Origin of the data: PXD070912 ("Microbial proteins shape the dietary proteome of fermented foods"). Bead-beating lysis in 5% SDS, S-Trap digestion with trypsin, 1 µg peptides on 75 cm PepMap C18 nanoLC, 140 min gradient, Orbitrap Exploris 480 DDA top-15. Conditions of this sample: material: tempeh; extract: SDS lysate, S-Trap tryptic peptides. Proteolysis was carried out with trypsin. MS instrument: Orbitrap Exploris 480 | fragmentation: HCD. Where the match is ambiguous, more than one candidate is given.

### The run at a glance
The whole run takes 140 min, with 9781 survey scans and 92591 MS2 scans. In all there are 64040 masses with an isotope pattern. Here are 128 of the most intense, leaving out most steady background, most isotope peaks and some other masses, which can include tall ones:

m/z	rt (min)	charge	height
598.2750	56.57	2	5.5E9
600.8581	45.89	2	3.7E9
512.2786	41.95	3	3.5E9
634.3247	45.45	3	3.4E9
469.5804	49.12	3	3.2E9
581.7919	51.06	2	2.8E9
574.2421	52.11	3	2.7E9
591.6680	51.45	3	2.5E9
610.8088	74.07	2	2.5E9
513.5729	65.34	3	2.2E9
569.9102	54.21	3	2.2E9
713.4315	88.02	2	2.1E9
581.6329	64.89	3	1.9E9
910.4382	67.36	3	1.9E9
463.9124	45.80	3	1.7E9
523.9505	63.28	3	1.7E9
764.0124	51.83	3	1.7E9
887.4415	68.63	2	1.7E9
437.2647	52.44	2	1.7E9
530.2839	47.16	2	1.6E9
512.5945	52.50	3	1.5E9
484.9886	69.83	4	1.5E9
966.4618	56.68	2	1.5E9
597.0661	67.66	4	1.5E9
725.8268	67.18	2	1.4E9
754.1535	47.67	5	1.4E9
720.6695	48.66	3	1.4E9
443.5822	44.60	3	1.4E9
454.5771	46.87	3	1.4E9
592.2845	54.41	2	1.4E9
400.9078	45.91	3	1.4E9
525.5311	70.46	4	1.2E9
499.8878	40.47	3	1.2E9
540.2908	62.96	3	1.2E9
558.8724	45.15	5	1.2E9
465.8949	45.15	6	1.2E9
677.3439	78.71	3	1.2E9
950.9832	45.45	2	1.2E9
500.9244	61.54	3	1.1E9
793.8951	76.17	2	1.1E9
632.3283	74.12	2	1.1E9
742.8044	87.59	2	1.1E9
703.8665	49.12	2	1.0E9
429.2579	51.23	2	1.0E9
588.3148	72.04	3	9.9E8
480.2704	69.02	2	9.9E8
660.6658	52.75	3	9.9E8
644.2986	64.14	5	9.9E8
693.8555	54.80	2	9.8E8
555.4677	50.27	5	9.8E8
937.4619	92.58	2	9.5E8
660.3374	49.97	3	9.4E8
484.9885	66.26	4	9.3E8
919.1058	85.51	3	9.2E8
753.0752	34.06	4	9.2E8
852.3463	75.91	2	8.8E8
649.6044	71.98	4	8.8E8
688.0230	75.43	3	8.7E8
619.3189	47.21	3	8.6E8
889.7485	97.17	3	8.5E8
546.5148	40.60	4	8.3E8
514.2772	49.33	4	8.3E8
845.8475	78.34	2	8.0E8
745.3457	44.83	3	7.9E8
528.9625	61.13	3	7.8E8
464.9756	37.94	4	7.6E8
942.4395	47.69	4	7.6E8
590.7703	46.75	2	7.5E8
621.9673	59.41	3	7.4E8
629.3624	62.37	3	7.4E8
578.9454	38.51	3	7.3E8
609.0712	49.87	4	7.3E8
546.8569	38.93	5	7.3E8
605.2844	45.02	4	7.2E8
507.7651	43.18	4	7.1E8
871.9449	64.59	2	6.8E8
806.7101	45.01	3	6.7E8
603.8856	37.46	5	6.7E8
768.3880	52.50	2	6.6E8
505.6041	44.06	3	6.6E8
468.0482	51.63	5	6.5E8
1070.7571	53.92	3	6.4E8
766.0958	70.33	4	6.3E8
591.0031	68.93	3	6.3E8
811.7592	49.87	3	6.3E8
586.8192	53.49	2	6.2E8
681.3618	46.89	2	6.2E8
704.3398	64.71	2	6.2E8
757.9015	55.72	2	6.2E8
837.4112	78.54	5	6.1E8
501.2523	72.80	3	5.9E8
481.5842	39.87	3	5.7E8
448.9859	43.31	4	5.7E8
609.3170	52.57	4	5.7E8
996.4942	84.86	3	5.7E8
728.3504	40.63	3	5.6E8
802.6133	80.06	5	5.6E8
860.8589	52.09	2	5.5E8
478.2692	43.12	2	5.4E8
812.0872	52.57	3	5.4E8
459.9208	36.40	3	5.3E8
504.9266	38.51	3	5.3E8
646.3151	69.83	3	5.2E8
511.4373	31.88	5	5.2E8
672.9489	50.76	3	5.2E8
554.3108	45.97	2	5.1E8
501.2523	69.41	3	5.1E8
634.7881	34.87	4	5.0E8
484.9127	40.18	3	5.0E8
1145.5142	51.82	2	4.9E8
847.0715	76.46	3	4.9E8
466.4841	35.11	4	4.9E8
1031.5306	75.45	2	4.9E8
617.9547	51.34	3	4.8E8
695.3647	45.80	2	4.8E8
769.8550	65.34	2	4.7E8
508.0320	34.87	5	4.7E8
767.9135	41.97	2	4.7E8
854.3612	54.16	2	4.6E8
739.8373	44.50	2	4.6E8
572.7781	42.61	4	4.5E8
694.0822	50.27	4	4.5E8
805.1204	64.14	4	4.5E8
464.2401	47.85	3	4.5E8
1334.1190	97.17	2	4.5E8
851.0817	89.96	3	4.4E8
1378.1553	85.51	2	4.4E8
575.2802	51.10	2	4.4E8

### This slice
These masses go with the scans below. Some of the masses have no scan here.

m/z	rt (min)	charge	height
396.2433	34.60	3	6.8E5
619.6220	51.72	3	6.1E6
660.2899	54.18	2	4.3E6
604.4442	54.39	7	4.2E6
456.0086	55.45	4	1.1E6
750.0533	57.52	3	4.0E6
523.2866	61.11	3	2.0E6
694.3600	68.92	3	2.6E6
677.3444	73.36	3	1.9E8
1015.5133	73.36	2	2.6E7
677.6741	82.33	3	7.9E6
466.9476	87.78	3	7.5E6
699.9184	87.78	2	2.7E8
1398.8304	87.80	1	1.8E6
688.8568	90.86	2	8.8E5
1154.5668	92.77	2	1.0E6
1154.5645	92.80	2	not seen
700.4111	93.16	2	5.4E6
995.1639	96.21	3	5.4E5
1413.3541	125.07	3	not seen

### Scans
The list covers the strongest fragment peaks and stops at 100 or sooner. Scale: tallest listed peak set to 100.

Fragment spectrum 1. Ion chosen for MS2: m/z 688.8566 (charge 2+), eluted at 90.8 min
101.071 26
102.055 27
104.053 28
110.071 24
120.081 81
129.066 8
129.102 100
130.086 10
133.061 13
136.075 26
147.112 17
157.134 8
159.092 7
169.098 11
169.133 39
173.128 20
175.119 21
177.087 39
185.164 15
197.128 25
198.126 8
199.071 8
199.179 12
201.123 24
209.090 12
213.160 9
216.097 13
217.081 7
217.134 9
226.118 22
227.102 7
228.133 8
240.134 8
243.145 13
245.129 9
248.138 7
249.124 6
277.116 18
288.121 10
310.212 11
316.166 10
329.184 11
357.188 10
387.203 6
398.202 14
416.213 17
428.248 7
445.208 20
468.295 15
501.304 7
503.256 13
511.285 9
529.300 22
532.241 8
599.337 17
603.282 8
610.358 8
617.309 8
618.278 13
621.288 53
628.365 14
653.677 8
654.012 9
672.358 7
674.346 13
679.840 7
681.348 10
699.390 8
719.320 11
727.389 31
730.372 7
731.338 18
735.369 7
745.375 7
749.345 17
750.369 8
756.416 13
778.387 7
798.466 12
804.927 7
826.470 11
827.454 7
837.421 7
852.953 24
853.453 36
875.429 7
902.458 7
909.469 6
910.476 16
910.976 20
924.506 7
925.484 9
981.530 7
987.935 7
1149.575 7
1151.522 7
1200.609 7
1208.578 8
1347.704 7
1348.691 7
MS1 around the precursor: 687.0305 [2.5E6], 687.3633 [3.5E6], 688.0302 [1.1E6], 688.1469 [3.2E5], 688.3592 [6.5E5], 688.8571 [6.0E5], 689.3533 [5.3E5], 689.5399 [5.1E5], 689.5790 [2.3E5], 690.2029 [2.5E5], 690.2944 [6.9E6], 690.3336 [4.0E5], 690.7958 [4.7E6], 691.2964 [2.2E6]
Fragment matches: 101.071 immonium Q, 102.055 immonium E, 120.081 immonium F, 173.128 a(2), 177.087 y(2), 201.123 b(2), 288.121 y(3)-H2O, 316.166 int. PAF, 398.202 b(4)-H2O, 416.213 b(4), 428.248 int. SQIV, 445.208 int. PAFE, 501.304 a(5), 511.285 b(5)-H2O, 529.300 b(5), 532.241 int. PAFES, 603.282 y(6)-H2O, 610.358 b(6)-H2O, 621.288 y(6), 628.365 b(6), 731.338 y(7)-H2O, 749.345 y(7), 756.416 b(7), 924.506 b(9)
Peptide: SLSQIVQPAFESA
Confidence: confident, 99%
Runners-up: -

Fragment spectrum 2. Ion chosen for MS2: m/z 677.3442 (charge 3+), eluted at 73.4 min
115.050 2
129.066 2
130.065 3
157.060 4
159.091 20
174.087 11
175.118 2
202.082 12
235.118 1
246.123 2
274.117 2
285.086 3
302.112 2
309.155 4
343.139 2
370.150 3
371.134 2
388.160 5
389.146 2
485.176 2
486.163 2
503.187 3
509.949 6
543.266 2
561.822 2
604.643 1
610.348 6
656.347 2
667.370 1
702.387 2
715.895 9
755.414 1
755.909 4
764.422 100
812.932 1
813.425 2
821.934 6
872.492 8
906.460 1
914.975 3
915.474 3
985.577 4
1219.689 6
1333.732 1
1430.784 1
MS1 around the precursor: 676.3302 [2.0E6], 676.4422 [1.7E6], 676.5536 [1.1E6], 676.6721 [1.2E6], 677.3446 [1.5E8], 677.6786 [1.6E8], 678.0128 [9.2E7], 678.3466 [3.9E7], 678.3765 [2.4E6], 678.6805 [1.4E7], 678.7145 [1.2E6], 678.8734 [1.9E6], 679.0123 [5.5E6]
Fragment matches: 159.091 immonium W, 174.087 a(2), 175.118 y(1), 202.082 b(2), 235.118 int. PH, 246.123 int. SW-CO, 274.117 int. SW, 302.112 int. WD, 309.155 int. PPN, 370.150 b(3)-H2O, 371.134 b(3)-NH3, 388.160 b(3), 389.146 int. SWD, 485.176 b(4)-H2O, 486.163 b(4)-NH3, 503.187 b(4), 543.266 int. PPNPH, 561.822 y(10)²⁺, 610.348 y(11)²⁺, 656.347 int. PPNPHI, 667.370 y(12)²⁺, 702.387 y(6), 715.895 y(13)²⁺, 755.414 y(14)-H2O²⁺, 755.909 y(14)-NH3²⁺, 764.422 y(14)²⁺, 812.932 y(15)-H2O²⁺, 813.425 y(15)-NH3²⁺, 821.934 y(15)²⁺, 872.492 y(8), 906.460 y(16)-NH3²⁺, 914.975 y(16)²⁺, 915.474 y(16)²⁺+i, 985.577 y(9), 1219.689 y(11), 1333.732 y(12), 1430.784 y(13)
Peptide: NSWDPPNPHIGINVNSIR
Confidence: confident, 99%
Runners-up: -

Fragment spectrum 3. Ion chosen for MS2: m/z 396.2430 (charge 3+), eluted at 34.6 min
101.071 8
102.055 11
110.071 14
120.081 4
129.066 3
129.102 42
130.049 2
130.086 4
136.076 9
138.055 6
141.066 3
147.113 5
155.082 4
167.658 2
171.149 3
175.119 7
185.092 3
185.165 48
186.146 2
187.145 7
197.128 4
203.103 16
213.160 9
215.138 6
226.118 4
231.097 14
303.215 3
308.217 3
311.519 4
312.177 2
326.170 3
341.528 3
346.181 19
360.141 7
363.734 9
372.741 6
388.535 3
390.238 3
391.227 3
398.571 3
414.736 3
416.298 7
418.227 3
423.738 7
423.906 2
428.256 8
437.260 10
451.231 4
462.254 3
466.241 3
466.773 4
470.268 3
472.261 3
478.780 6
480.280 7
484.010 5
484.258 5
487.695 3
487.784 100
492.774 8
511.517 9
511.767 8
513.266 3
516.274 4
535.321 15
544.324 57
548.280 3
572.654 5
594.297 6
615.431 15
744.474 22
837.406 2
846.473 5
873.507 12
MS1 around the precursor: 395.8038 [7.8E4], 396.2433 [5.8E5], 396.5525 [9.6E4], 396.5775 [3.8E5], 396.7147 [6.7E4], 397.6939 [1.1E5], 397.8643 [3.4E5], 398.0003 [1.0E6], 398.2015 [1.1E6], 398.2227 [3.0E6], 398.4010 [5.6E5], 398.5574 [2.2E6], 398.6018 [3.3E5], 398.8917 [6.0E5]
Fragment matches: 102.055 immonium E, 129.102 y(1)-H2O, 130.086 y(1)-NH3, 147.113 y(1), 185.165 a(2), 187.145 int. LT-CO, 197.128 int. LT-H2O, 203.103 int. TE-CO, 213.160 b(2), 215.138 int. LT, 231.097 int. TE, 303.215 y(2), 308.217 y(5)²⁺, 360.141 int. TEE, 363.734 y(6)-H2O²⁺, 372.741 y(6)²⁺, 390.238 prec-H2O³⁺, 416.298 y(3), 428.256 y(7)-H2O²⁺, 437.260 y(7)²⁺, 478.780 y(8)-H2O²⁺, 487.784 y(8)²⁺, 535.321 y(9)-H2O²⁺, 544.324 y(9)²⁺, 615.431 y(5), 744.474 y(6), 873.507 y(7)
Peptide: VLTEEAKIRK
Confidence: confident, 99%
Runners-up: -

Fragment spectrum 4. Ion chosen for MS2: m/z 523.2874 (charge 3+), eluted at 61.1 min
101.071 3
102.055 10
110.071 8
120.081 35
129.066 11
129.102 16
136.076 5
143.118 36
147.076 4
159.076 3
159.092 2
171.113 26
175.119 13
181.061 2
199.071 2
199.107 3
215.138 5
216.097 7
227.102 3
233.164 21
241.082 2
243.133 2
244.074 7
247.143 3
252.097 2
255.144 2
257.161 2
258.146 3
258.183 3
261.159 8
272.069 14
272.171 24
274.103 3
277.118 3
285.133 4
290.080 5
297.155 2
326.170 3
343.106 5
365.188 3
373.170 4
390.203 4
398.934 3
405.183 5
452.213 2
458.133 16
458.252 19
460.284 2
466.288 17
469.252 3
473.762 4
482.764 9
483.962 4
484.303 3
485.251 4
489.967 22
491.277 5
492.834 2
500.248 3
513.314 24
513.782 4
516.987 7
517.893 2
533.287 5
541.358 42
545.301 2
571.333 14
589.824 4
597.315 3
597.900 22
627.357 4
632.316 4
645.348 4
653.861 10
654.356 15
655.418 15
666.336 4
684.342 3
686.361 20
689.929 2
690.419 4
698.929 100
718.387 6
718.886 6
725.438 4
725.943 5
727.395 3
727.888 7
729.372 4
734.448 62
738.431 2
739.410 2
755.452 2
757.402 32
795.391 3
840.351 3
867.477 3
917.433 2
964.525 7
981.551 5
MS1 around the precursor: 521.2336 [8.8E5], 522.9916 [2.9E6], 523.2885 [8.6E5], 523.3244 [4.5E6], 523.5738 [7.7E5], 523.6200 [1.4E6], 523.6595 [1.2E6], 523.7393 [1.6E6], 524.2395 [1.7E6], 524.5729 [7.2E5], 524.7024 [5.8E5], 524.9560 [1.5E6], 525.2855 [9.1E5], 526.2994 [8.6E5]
Fragment matches: no ion series assigned
Peptide: not identified

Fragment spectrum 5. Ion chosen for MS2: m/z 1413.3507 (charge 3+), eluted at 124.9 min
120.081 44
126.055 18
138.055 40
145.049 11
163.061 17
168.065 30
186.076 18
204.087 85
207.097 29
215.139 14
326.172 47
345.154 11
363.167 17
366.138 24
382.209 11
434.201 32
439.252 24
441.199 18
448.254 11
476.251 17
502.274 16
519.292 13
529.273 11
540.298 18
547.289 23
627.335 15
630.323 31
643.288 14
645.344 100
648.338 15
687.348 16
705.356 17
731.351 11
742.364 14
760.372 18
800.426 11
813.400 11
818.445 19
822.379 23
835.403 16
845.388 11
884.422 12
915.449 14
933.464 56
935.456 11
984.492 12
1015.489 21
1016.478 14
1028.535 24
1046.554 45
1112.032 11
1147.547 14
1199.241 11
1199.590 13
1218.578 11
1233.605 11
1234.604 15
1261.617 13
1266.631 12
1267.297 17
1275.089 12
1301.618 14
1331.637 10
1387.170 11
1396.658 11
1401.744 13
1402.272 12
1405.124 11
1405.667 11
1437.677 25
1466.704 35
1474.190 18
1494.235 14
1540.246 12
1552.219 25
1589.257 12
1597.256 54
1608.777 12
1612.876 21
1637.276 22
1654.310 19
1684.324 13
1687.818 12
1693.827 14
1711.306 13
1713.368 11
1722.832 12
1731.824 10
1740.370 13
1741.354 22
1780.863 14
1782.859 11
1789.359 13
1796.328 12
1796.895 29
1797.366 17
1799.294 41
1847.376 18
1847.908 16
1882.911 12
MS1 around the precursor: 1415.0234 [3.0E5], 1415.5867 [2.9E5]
Fragment matches: no ion series assigned
Peptide: no reliable match

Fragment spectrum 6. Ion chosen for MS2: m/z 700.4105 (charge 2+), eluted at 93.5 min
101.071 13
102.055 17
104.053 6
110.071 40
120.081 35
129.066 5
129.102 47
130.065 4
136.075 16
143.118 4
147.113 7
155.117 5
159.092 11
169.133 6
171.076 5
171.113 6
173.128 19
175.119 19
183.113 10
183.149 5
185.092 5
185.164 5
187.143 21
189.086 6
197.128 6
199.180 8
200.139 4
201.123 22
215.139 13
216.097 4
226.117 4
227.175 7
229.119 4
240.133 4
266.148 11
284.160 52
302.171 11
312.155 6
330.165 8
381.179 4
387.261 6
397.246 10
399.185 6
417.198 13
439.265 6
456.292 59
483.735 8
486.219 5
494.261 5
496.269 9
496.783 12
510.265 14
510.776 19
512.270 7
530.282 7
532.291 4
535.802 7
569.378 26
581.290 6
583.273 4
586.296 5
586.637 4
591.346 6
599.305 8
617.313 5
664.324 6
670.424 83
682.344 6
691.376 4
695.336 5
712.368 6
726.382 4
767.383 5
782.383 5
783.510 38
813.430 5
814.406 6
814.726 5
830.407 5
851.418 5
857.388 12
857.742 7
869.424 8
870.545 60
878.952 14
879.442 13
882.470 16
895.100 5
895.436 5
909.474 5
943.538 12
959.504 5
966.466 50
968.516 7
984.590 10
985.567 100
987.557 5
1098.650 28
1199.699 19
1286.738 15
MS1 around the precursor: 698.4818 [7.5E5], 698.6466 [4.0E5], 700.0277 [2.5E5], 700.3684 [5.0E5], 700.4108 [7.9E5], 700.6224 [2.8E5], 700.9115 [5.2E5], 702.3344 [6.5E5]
Fragment matches: 171.076 int. ST-H2O, 173.128 a(2), 175.119 y(1), 183.113 b(2)-H2O, 187.143 int. TL-CO, 189.086 int. ST, 197.128 int. TL-H2O, 201.123 b(2), 215.139 int. TL, 229.119 int. LN[+0.9840], 284.160 b(3)-H2O, 302.171 b(3), 312.155 int. TLN[+0.9840]-H2O, 330.165 int. TLN[+0.9840], 397.246 b(4)-H2O, 417.198 int. STLN[+0.9840], 439.265 y(4)-NH3, 456.292 y(4), 512.270 b(5)-H2O, 530.282 b(5), 569.378 y(5), 591.346 y(11)-H2O²⁺, 599.305 b(6)-H2O, 617.313 b(6), 670.424 y(6), 783.510 y(7), 813.430 b(8)-H2O, 870.545 y(8), 985.567 y(9), 1098.650 y(10), 1199.699 y(11), 1286.738 y(12)
Peptide: ISTLN[+0.9840]SLTLPALR
Confidence: confident, 99%
Runners-up: -

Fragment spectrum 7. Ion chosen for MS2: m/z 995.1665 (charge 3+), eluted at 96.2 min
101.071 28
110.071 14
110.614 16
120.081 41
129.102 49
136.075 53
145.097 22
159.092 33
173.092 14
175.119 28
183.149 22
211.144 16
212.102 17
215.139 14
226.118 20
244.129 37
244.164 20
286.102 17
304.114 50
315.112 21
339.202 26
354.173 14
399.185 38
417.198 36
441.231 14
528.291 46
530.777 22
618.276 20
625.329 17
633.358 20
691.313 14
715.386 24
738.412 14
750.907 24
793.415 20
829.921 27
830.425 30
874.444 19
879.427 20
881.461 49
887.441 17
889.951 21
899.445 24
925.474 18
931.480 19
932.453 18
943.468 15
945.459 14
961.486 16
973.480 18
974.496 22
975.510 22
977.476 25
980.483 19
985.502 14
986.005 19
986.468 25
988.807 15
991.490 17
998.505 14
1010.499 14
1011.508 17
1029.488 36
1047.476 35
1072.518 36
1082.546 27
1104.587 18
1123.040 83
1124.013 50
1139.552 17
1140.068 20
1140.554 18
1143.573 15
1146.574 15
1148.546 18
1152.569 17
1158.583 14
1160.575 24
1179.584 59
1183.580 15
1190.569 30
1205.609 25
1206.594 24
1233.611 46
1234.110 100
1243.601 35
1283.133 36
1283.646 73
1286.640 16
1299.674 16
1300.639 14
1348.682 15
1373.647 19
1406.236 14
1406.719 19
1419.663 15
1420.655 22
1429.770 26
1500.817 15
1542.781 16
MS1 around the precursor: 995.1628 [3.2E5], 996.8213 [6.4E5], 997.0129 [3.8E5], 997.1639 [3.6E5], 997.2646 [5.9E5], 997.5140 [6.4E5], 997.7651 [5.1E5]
Fragment matches: 101.071 immonium Q, 129.102 y(1)-H2O, 136.075 immonium Y, 145.097 a(2), 173.092 b(2), 212.102 b(3)-H2O, 244.164 y(2), 339.202 int. PLQ, 618.276 int. PIDEY, 625.329 b(7), 715.386 y(12)²⁺, 738.412 b(8), 750.907 y(13)²⁺, 889.951 y(15)²⁺, 988.807 prec-H2O³⁺, 1072.518 y(18)²⁺, 1104.587 y(9), 1123.040 y(19)²⁺, 1179.584 y(20)²⁺, 1243.601 y(21)²⁺, 1348.682 y(23)²⁺, 1429.770 y(12), 1500.817 y(13)
Peptide: TAGGPLQITSYDYDAPIDEYGLLREPK with an M+1 precursor
Confidence: fairly confident, 90%
Runners-up: -

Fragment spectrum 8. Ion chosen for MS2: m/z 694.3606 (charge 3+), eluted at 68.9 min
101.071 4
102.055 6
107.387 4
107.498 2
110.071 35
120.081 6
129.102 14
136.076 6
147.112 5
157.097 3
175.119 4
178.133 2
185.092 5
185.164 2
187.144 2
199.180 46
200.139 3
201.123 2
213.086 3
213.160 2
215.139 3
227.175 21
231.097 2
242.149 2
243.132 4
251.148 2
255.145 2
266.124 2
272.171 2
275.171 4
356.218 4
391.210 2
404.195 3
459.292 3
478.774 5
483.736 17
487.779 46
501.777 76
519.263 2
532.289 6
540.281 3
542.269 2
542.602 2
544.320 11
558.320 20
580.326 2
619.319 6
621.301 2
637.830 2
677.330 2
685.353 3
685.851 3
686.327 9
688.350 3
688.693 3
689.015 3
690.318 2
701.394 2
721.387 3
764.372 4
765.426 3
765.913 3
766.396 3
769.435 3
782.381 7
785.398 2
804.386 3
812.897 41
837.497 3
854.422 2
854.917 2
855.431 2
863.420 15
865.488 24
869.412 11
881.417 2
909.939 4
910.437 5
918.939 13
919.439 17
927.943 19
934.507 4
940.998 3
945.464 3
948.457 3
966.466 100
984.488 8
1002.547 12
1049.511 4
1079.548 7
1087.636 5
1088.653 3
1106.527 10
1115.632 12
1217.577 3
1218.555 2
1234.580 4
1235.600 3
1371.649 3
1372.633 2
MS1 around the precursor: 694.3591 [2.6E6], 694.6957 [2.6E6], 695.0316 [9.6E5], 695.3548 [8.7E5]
Fragment matches: 101.071 immonium Q, 102.055 immonium E, 110.071 immonium H, 120.081 immonium F, 129.102 y(1)-H2O, 147.112 y(1), 199.180 a(2), 200.139 y(2)-H2O, 201.123 y(2)-NH3, 227.175 b(2), 242.149 int. ALG, 275.171 y(3), 356.218 b(3), 391.210 int. PGVH, 459.292 y(5), 686.327 y(13)²⁺, 688.350 prec-H2O³⁺, 721.387 y(7), 764.372 y(15)²⁺, 804.386 y(16)-NH3²⁺, 812.897 y(16)²⁺, 854.422 y(17)-H2O²⁺, 854.917 y(17)-H2O²⁺+i, 863.420 y(17)²⁺, 881.417 y(8), 918.939 y(18)-H2O²⁺, 919.439 y(18)-H2O²⁺+i, 927.943 y(18)²⁺, 984.488 y(19)²⁺, 1049.511 y(10), 1106.527 y(11), 1234.580 y(12), 1371.649 y(13)
Peptide: LLETPGVHQGPAC[+57.0215]FDALGAK
Confidence: fairly confident, 90%
Runners-up: -

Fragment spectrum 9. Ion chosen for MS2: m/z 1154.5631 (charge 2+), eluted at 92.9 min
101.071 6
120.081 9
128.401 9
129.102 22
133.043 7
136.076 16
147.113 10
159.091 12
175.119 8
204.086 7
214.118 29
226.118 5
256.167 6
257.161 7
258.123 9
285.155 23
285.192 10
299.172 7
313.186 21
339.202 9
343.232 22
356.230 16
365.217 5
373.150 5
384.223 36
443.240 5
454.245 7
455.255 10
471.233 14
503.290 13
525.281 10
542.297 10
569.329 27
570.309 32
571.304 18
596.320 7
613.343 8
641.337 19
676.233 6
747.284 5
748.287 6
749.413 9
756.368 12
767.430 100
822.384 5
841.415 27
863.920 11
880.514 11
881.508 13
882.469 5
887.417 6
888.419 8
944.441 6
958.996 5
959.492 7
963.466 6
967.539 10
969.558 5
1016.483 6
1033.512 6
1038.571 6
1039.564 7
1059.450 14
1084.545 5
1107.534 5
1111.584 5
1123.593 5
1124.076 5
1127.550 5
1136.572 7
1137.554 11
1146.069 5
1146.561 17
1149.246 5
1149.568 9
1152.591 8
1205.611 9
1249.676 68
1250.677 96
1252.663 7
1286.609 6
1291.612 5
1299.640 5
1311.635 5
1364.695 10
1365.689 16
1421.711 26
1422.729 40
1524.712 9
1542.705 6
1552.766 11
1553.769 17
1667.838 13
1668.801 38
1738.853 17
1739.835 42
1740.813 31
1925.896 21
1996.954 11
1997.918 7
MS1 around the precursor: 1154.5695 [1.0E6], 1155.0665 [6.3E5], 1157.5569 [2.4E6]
Fragment matches: 129.102 y(1)-H2O, 147.113 y(1), 159.091 immonium W, 214.118 b(3), 256.167 int. GVV, 258.123 int. AW, 285.192 a(4), 313.186 b(4), 343.232 y(3), 356.230 a(5), 373.150 int. WAD, 384.223 b(5), 455.255 y(4)-NH3, 569.329 y(5), 570.309 b(6), 613.343 a(7), 641.337 b(7), 749.413 y(7)-H2O, 756.368 b(8), 767.430 y(7), 880.514 y(8), 887.417 b(9), 944.441 b(10), 967.539 y(9), 1038.571 y(10), 1059.450 b(11), 1146.069 prec-NH3²⁺, 1249.676 y(12), 1250.677 y(12)+i, 1364.695 y(13), 1365.689 y(13)+i, 1421.711 y(14), 1552.766 y(15), 1553.769 y(15)+i, 1738.853 y(17), 1739.835 b(18)
Peptide: GGVVAWADMGDPNASIPTPEPVK
Confidence: confident, 99%
Runners-up: -

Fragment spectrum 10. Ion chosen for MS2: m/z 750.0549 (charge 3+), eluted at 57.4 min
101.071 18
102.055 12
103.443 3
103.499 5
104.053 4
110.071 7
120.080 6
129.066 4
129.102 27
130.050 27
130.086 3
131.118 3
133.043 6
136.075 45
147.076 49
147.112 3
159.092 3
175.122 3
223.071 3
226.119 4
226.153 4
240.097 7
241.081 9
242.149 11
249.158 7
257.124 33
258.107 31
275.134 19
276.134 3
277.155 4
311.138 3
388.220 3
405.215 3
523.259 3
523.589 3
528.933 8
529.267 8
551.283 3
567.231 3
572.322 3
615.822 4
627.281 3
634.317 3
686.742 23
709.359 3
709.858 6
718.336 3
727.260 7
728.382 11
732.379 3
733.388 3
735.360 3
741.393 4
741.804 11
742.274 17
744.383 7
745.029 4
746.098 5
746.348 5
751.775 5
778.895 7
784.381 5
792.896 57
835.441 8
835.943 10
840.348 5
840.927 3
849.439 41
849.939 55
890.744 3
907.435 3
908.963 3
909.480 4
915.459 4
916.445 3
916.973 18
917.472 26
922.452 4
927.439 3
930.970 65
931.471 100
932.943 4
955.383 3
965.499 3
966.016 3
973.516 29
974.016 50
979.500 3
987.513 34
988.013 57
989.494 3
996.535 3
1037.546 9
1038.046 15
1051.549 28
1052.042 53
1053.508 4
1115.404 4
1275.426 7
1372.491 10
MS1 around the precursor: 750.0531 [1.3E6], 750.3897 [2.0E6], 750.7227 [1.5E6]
Fragment matches: 101.071 immonium Q, 102.055 immonium E, 129.066 y(1)-H2O, 130.050 y(1)-NH3, 136.075 immonium Y, 147.076 y(1), 257.124 y(2)-H2O, 258.107 y(2)-NH3, 275.134 y(2), 388.220 y(3), 405.215 int. YIQ, 551.283 y(4), 615.822 b(11)²⁺, 728.382 b(13)²⁺, 744.383 prec-NH3³⁺, 784.381 b(14)-NH3²⁺, 792.896 b(14)²⁺, 840.927 b(15)-NH3²⁺, 849.439 b(15)²⁺, 849.939 b(15)²⁺+i, 922.452 b(16)-NH3²⁺, 930.970 b(16)²⁺, 931.471 b(16)²⁺+i, 987.513 b(17)²⁺, 988.013 b(17)²⁺+i, 1051.549 b(18)²⁺, 1052.042 b(18)²⁺+i
Peptide: NALRRPSYTNGPQEIYIQQ
Confidence: fairly confident, 90%
Runners-up: -

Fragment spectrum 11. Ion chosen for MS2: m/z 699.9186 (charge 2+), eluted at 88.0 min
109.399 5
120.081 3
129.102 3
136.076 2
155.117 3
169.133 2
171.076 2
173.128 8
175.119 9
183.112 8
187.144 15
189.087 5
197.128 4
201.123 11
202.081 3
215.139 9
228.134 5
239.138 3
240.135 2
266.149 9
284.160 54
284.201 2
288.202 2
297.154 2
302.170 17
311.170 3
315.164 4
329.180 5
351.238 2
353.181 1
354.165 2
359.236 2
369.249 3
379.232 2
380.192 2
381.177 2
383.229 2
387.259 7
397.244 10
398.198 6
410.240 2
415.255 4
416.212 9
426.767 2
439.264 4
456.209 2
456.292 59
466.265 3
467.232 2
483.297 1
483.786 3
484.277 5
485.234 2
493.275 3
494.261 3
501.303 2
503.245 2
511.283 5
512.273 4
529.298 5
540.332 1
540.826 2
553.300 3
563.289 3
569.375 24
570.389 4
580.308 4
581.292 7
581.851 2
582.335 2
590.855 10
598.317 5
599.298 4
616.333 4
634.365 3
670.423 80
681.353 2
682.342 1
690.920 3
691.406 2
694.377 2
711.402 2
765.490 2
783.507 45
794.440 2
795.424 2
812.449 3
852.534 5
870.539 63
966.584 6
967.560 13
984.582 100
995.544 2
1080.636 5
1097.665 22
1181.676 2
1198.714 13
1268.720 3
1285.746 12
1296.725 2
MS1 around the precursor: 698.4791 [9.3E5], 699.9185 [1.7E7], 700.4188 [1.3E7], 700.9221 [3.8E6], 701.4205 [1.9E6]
Against scan 6, the neutral mass is about 0.98 Da lighter. Recurring here: scan 6's b(2), b(3), y(1), y(4), y(5), y(6), y(7) and y(8). Moved by the same mass: that scan's b(5) to 529.298, b(6) to 616.333, y(9) to 984.582, y(10) to 1097.665, y(11) to 1198.714.
Fragment matches: 171.076 int. ST-H2O, 173.128 a(2), 175.119 y(1), 183.112 b(2)-H2O, 187.144 int. TL-CO, 189.087 int. ST, 197.128 int. TL-H2O, 201.123 b(2), 202.081 int. NS, 215.139 int. TL, 228.134 int. LN, 284.160 b(3)-H2O, 288.202 y(2), 297.154 int. LNS-H2O, 302.170 b(3), 311.170 int. TLN-H2O, 315.164 int. LNS, 329.180 int. TLN, 359.236 y(3), 383.229 int. TLPA, 387.259 a(4), 397.244 b(4)-H2O, 415.255 b(4), 416.212 int. STLN, 426.767 y(8)-H2O²⁺, 439.264 y(4)-NH3, 456.292 y(4), 483.786 y(9)-H2O²⁺, 484.277 y(9)-NH3²⁺, 501.303 a(5), 511.283 b(5)-H2O, 512.273 b(5)-NH3, 529.298 b(5), 540.332 y(10)-H2O²⁺, 540.826 y(10)-NH3²⁺, 569.375 y(5), 590.855 y(11)-H2O²⁺, 598.317 b(6)-H2O, 599.298 b(6)-NH3, 616.333 b(6), 634.365 y(12)-H2O²⁺, 670.423 y(6), 691.406 prec-NH3²⁺, 711.402 b(7)-H2O, 765.490 y(7)-H2O, 783.507 y(7), 812.449 b(8)-H2O, 852.534 y(8)-H2O, 870.539 y(8), 967.560 y(9)-NH3, 984.582 y(9), 1080.636 y(10)-NH3, 1097.665 y(10), 1181.676 y(11)-NH3, 1198.714 y(11), 1268.720 y(12)-NH3, 1285.746 y(12)
Peptide: ISTLNSLTLPALR
Confidence: confident, 99%
Runners-up: -

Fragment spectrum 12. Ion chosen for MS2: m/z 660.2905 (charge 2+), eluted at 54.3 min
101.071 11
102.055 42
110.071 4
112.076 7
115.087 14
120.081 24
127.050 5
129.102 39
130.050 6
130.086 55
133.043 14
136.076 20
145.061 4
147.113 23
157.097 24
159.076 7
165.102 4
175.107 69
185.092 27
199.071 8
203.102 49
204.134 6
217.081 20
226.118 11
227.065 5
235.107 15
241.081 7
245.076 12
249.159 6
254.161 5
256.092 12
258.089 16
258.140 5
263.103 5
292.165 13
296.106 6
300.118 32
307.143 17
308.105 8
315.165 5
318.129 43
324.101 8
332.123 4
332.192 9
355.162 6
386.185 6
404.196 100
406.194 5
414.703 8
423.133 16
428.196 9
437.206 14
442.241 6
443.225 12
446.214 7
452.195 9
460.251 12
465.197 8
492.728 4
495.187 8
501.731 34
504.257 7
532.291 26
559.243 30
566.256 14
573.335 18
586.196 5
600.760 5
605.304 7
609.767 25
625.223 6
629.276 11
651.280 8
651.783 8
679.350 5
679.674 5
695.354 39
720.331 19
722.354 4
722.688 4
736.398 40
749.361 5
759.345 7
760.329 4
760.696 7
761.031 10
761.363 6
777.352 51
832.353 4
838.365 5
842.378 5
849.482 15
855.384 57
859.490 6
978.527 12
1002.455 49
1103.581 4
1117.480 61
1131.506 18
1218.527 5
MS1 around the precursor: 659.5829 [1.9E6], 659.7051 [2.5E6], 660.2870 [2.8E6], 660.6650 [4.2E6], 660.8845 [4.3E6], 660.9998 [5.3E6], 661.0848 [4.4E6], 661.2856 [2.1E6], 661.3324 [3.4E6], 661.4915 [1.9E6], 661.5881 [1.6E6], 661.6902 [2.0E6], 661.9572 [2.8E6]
Fragment matches: 120.081 immonium F, 129.102 y(1)-H2O, 130.086 y(1)-NH3, 133.043 immonium C(cam), 136.076 immonium Y, 147.113 y(1), 175.107 a(2), 185.092 b(2)-H2O, 199.071 int. TD-H2O, 203.102 b(2), 217.081 int. TD, 235.107 int. DF-CO, 258.089 int. PC[+57.0215], 263.103 int. DF, 292.165 int. YK, 296.106 int. C[+57.0215]Y-CO, 300.118 b(3)-H2O, 307.143 y(2), 308.105 int. FC[+57.0215], 318.129 b(3), 324.101 int. C[+57.0215]Y, 386.185 y(3)-H2O, 404.196 y(3), 423.133 int. DFC[+57.0215], 428.196 y(6)²⁺, 437.206 a(4), 452.195 int. C[+57.0215]YK, 465.197 b(4), 501.731 y(7)²⁺, 532.291 y(4), 559.243 y(8)²⁺, 586.196 int. DFC[+57.0215]Y, 600.760 y(9)-H2O²⁺, 609.767 y(9)²⁺, 625.223 b(5), 651.280 prec-H2O²⁺, 651.783 prec-NH3²⁺, 695.354 y(5), 838.365 y(6)-NH3, 855.384 y(6), 1002.455 y(7), 1117.480 y(8), 1218.527 y(9)
Peptide: TTDFC[+57.0215]YKPC[+57.0215]K
Confidence: confident, 99%
Runners-up: -

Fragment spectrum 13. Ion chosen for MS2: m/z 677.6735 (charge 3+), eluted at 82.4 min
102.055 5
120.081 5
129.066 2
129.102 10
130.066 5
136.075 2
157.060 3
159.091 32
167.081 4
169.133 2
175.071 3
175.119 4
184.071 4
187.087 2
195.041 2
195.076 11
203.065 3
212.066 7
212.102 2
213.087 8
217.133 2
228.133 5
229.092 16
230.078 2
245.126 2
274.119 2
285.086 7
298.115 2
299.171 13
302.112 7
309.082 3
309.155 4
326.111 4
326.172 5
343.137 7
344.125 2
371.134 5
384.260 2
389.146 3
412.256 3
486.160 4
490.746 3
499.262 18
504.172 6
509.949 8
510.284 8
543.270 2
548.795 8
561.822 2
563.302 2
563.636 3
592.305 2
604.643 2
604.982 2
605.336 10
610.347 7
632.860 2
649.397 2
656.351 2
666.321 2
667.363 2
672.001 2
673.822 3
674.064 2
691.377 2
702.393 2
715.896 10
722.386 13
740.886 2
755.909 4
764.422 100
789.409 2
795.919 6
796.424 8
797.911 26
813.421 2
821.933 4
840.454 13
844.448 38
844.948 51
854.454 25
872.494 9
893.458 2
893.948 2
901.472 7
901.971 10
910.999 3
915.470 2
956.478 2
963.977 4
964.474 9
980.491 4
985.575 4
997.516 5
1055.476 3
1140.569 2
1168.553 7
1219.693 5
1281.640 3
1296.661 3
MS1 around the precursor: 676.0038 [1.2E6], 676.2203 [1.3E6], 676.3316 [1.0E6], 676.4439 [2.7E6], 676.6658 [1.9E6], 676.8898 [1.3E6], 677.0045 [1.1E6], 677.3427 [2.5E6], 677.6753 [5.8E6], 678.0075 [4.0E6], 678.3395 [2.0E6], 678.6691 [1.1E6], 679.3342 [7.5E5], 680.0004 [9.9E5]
Against scan 2, the neutral mass is about 0.99 Da heavier. The peaks in common include that scan's y(9), y(10)²⁺, y(11), y(11)²⁺, y(12)²⁺, y(13)²⁺, y(14)²⁺ and y(15)²⁺. Shifted by that mass: that scan's b(2) to 203.065, b(3) to 389.146, b(4) to 504.172.
Fragment matches: 159.091 immonium W, 175.071 a(2), 175.119 y(1), 203.065 b(2), 309.155 int. PPN, 371.134 b(3)-H2O, 389.146 b(3), 486.160 b(4)-H2O, 504.172 b(4), 543.270 int. PPNPH, 561.822 y(10)²⁺, 610.347 y(11)²⁺, 656.351 int. PPNPHI, 667.363 y(12)²⁺, 672.001 prec-NH3³⁺, 702.393 y(6), 715.896 y(13)²⁺, 755.909 y(14)-NH3²⁺, 764.422 y(14)²⁺, 813.421 y(15)-NH3²⁺, 821.933 y(15)²⁺, 872.494 y(8), 985.575 y(9), 1219.693 y(11)
Peptide: N[+0.9840]SWDPPNPHIGINVNSIR
Confidence: fairly confident, 90%
Runners-up: NNNPFSFLVPPQESQRR with an M+1 precursor (doubtful, 5%)
More than one peptide fits the precursor and some of the fragments.

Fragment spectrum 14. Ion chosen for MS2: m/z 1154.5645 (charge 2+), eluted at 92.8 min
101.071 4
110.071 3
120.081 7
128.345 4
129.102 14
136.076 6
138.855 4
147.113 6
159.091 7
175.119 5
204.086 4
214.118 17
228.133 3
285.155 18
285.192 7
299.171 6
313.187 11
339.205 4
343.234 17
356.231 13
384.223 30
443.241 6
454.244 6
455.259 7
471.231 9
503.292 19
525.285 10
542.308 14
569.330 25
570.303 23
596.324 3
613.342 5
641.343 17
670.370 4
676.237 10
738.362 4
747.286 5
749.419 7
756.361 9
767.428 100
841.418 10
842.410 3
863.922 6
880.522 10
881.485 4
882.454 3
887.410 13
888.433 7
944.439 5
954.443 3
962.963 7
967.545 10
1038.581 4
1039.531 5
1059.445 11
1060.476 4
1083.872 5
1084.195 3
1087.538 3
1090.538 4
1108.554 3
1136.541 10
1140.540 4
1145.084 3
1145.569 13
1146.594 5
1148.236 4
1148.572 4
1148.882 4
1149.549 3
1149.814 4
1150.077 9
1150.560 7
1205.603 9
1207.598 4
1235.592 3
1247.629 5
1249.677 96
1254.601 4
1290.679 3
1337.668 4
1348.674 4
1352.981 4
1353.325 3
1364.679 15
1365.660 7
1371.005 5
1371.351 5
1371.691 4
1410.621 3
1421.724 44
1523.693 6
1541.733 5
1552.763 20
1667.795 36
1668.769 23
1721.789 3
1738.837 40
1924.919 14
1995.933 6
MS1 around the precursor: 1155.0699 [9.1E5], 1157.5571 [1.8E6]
The same precursor as scan 9 and at about the same time. The peaks in common include scan 9's y(7), y(8), y(9), y(10), y(12), y(14), y(15) and y(17).
Fragment matches: 129.102 y(1)-H2O, 147.113 y(1), 159.091 immonium W, 214.118 b(3), 285.192 a(4), 313.187 b(4), 343.234 y(3), 356.231 a(5), 384.223 b(5), 542.308 a(6), 569.330 y(5), 570.303 b(6), 613.342 a(7), 641.343 b(7), 670.370 y(6), 738.362 b(8)-H2O, 749.419 y(7)-H2O, 756.361 b(8), 767.428 y(7), 880.522 y(8), 887.410 b(9), 944.439 b(10), 954.443 y(18)-NH3²⁺, 962.963 y(18)²⁺, 967.545 y(9), 1038.581 y(10), 1059.445 b(11), 1145.569 prec-H2O²⁺, 1249.677 y(12), 1410.621 b(15)-H2O, 1421.724 y(14), 1523.693 b(16)-H2O, 1552.763 y(15), 1667.795 y(16), 1721.789 b(18)-H2O, 1738.837 y(17), 1924.919 y(18), 1995.933 y(19)
Peptide: GGVVAWADMGDPNASIPTPEPVK
Confidence: confident, 99%
Runners-up: -

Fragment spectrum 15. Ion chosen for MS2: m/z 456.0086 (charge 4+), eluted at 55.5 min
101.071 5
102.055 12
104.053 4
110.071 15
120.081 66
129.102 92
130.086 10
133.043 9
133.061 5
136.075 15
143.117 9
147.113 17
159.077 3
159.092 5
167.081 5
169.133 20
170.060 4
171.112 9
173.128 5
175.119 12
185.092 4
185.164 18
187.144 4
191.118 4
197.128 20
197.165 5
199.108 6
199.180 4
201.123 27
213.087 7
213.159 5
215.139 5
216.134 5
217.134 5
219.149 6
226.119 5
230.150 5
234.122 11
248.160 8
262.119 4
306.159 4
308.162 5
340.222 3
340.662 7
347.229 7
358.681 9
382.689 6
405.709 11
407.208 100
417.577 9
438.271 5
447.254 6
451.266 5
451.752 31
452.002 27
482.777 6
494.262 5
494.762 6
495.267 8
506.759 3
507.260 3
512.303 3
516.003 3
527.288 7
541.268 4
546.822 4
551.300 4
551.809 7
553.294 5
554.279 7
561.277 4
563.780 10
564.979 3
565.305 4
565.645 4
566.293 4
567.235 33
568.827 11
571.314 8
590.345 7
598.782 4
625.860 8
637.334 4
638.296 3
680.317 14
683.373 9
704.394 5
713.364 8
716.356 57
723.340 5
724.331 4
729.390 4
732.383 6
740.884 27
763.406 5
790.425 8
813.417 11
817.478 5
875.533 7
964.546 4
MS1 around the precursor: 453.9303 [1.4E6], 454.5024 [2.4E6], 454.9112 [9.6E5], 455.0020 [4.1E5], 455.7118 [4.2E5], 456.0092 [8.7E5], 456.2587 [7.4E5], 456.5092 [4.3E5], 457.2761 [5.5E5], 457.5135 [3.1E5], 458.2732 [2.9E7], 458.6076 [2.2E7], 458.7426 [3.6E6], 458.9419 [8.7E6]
Fragment matches: 120.081 immonium F, 129.102 y(1)-H2O, 130.086 y(1)-NH3, 147.113 y(1), 230.150 y(2)-H2O, 248.160 y(2), 347.229 y(3), 417.577 y(11)³⁺, 438.271 b(4)-H2O, 451.752 prec-NH3⁴⁺, 452.002 prec-NH3⁴⁺+i, 482.777 y(8)²⁺, 494.262 y(13)³⁺, 527.288 y(14)³⁺, 546.822 y(9)²⁺, 553.294 b(5)-H2O, 554.279 b(5)-NH3, 564.979 y(15)³⁺, 571.314 b(5), 590.345 y(5), 625.860 y(11)²⁺, 683.373 y(12)²⁺, 704.394 y(6), 729.390 b(7), 732.383 y(13)-NH3²⁺, 740.884 y(13)²⁺, 790.425 y(14)²⁺, 817.478 y(7), 964.546 y(8)
Peptide: KLVDDASKFLNDKVTK
Confidence: confident, 99%
Runners-up: -

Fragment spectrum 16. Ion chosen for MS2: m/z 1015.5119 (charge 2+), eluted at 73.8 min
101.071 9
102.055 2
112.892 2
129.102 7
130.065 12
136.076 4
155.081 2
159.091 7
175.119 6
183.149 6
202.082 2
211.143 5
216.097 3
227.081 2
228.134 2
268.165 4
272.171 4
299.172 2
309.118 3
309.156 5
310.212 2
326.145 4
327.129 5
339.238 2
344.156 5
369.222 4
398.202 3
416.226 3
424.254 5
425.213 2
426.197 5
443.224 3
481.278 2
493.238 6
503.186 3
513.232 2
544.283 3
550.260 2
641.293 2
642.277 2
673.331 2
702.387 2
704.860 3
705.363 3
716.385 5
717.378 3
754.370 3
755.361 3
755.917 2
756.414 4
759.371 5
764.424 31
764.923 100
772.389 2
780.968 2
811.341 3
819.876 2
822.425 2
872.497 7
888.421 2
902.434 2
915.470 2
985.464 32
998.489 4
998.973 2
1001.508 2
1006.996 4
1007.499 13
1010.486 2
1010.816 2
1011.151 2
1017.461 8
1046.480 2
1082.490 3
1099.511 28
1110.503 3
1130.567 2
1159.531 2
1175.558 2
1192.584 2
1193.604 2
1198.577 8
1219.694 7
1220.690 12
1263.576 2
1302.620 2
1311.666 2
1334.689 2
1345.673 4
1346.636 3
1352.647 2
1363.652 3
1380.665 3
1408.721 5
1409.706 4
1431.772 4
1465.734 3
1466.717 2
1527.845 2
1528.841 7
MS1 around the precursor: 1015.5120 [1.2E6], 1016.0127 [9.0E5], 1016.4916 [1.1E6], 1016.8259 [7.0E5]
The same neutral mass as scan 2, at another charge and at about the same time. The peaks in common include scan 2's b(2), b(4), y(1), y(6), y(8), y(11) and y(14)²⁺.
Fragment matches: 159.091 immonium W, 175.119 y(1), 202.082 b(2), 503.186 b(4), 702.387 y(6), 755.917 y(14)-NH3²⁺, 764.424 y(14)²⁺, 811.341 b(7), 819.876 b(15)-NH3²⁺, 872.497 y(8), 1006.996 prec-NH3²⁺, 1219.694 y(11), 1527.845 y(14)
Peptide: NSWDPPNPHIGINVNSIR
Confidence: fairly confident, 90%
Runners-up: -

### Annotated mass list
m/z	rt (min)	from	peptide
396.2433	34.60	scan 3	VLTEEAKIRK
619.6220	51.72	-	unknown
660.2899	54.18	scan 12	TTDFC[+57.0215]YKPC[+57.0215]K
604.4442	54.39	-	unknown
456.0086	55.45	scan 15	KLVDDASKFLNDKVTK
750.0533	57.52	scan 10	NALRRPSYTNGPQEIYIQQ
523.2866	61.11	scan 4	unknown
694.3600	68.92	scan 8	LLETPGVHQGPAC[+57.0215]FDALGAK
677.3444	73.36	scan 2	NSWDPPNPHIGINVNSIR
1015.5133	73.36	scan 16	NSWDPPNPHIGINVNSIR
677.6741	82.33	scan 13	N[+0.9840]SWDPPNPHIGINVNSIR
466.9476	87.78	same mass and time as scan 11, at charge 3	ISTLNSLTLPALR
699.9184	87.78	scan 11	ISTLNSLTLPALR
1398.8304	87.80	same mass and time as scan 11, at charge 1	ISTLNSLTLPALR
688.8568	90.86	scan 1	SLSQIVQPAFESA
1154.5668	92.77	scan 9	GGVVAWADMGDPNASIPTPEPVK
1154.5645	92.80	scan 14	GGVVAWADMGDPNASIPTPEPVK
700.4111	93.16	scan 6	ISTLN[+0.9840]SLTLPALR
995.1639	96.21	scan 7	TAGGPLQITSYDYDAPIDEYGLLREPK with an M+1 precursor
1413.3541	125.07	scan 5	unknown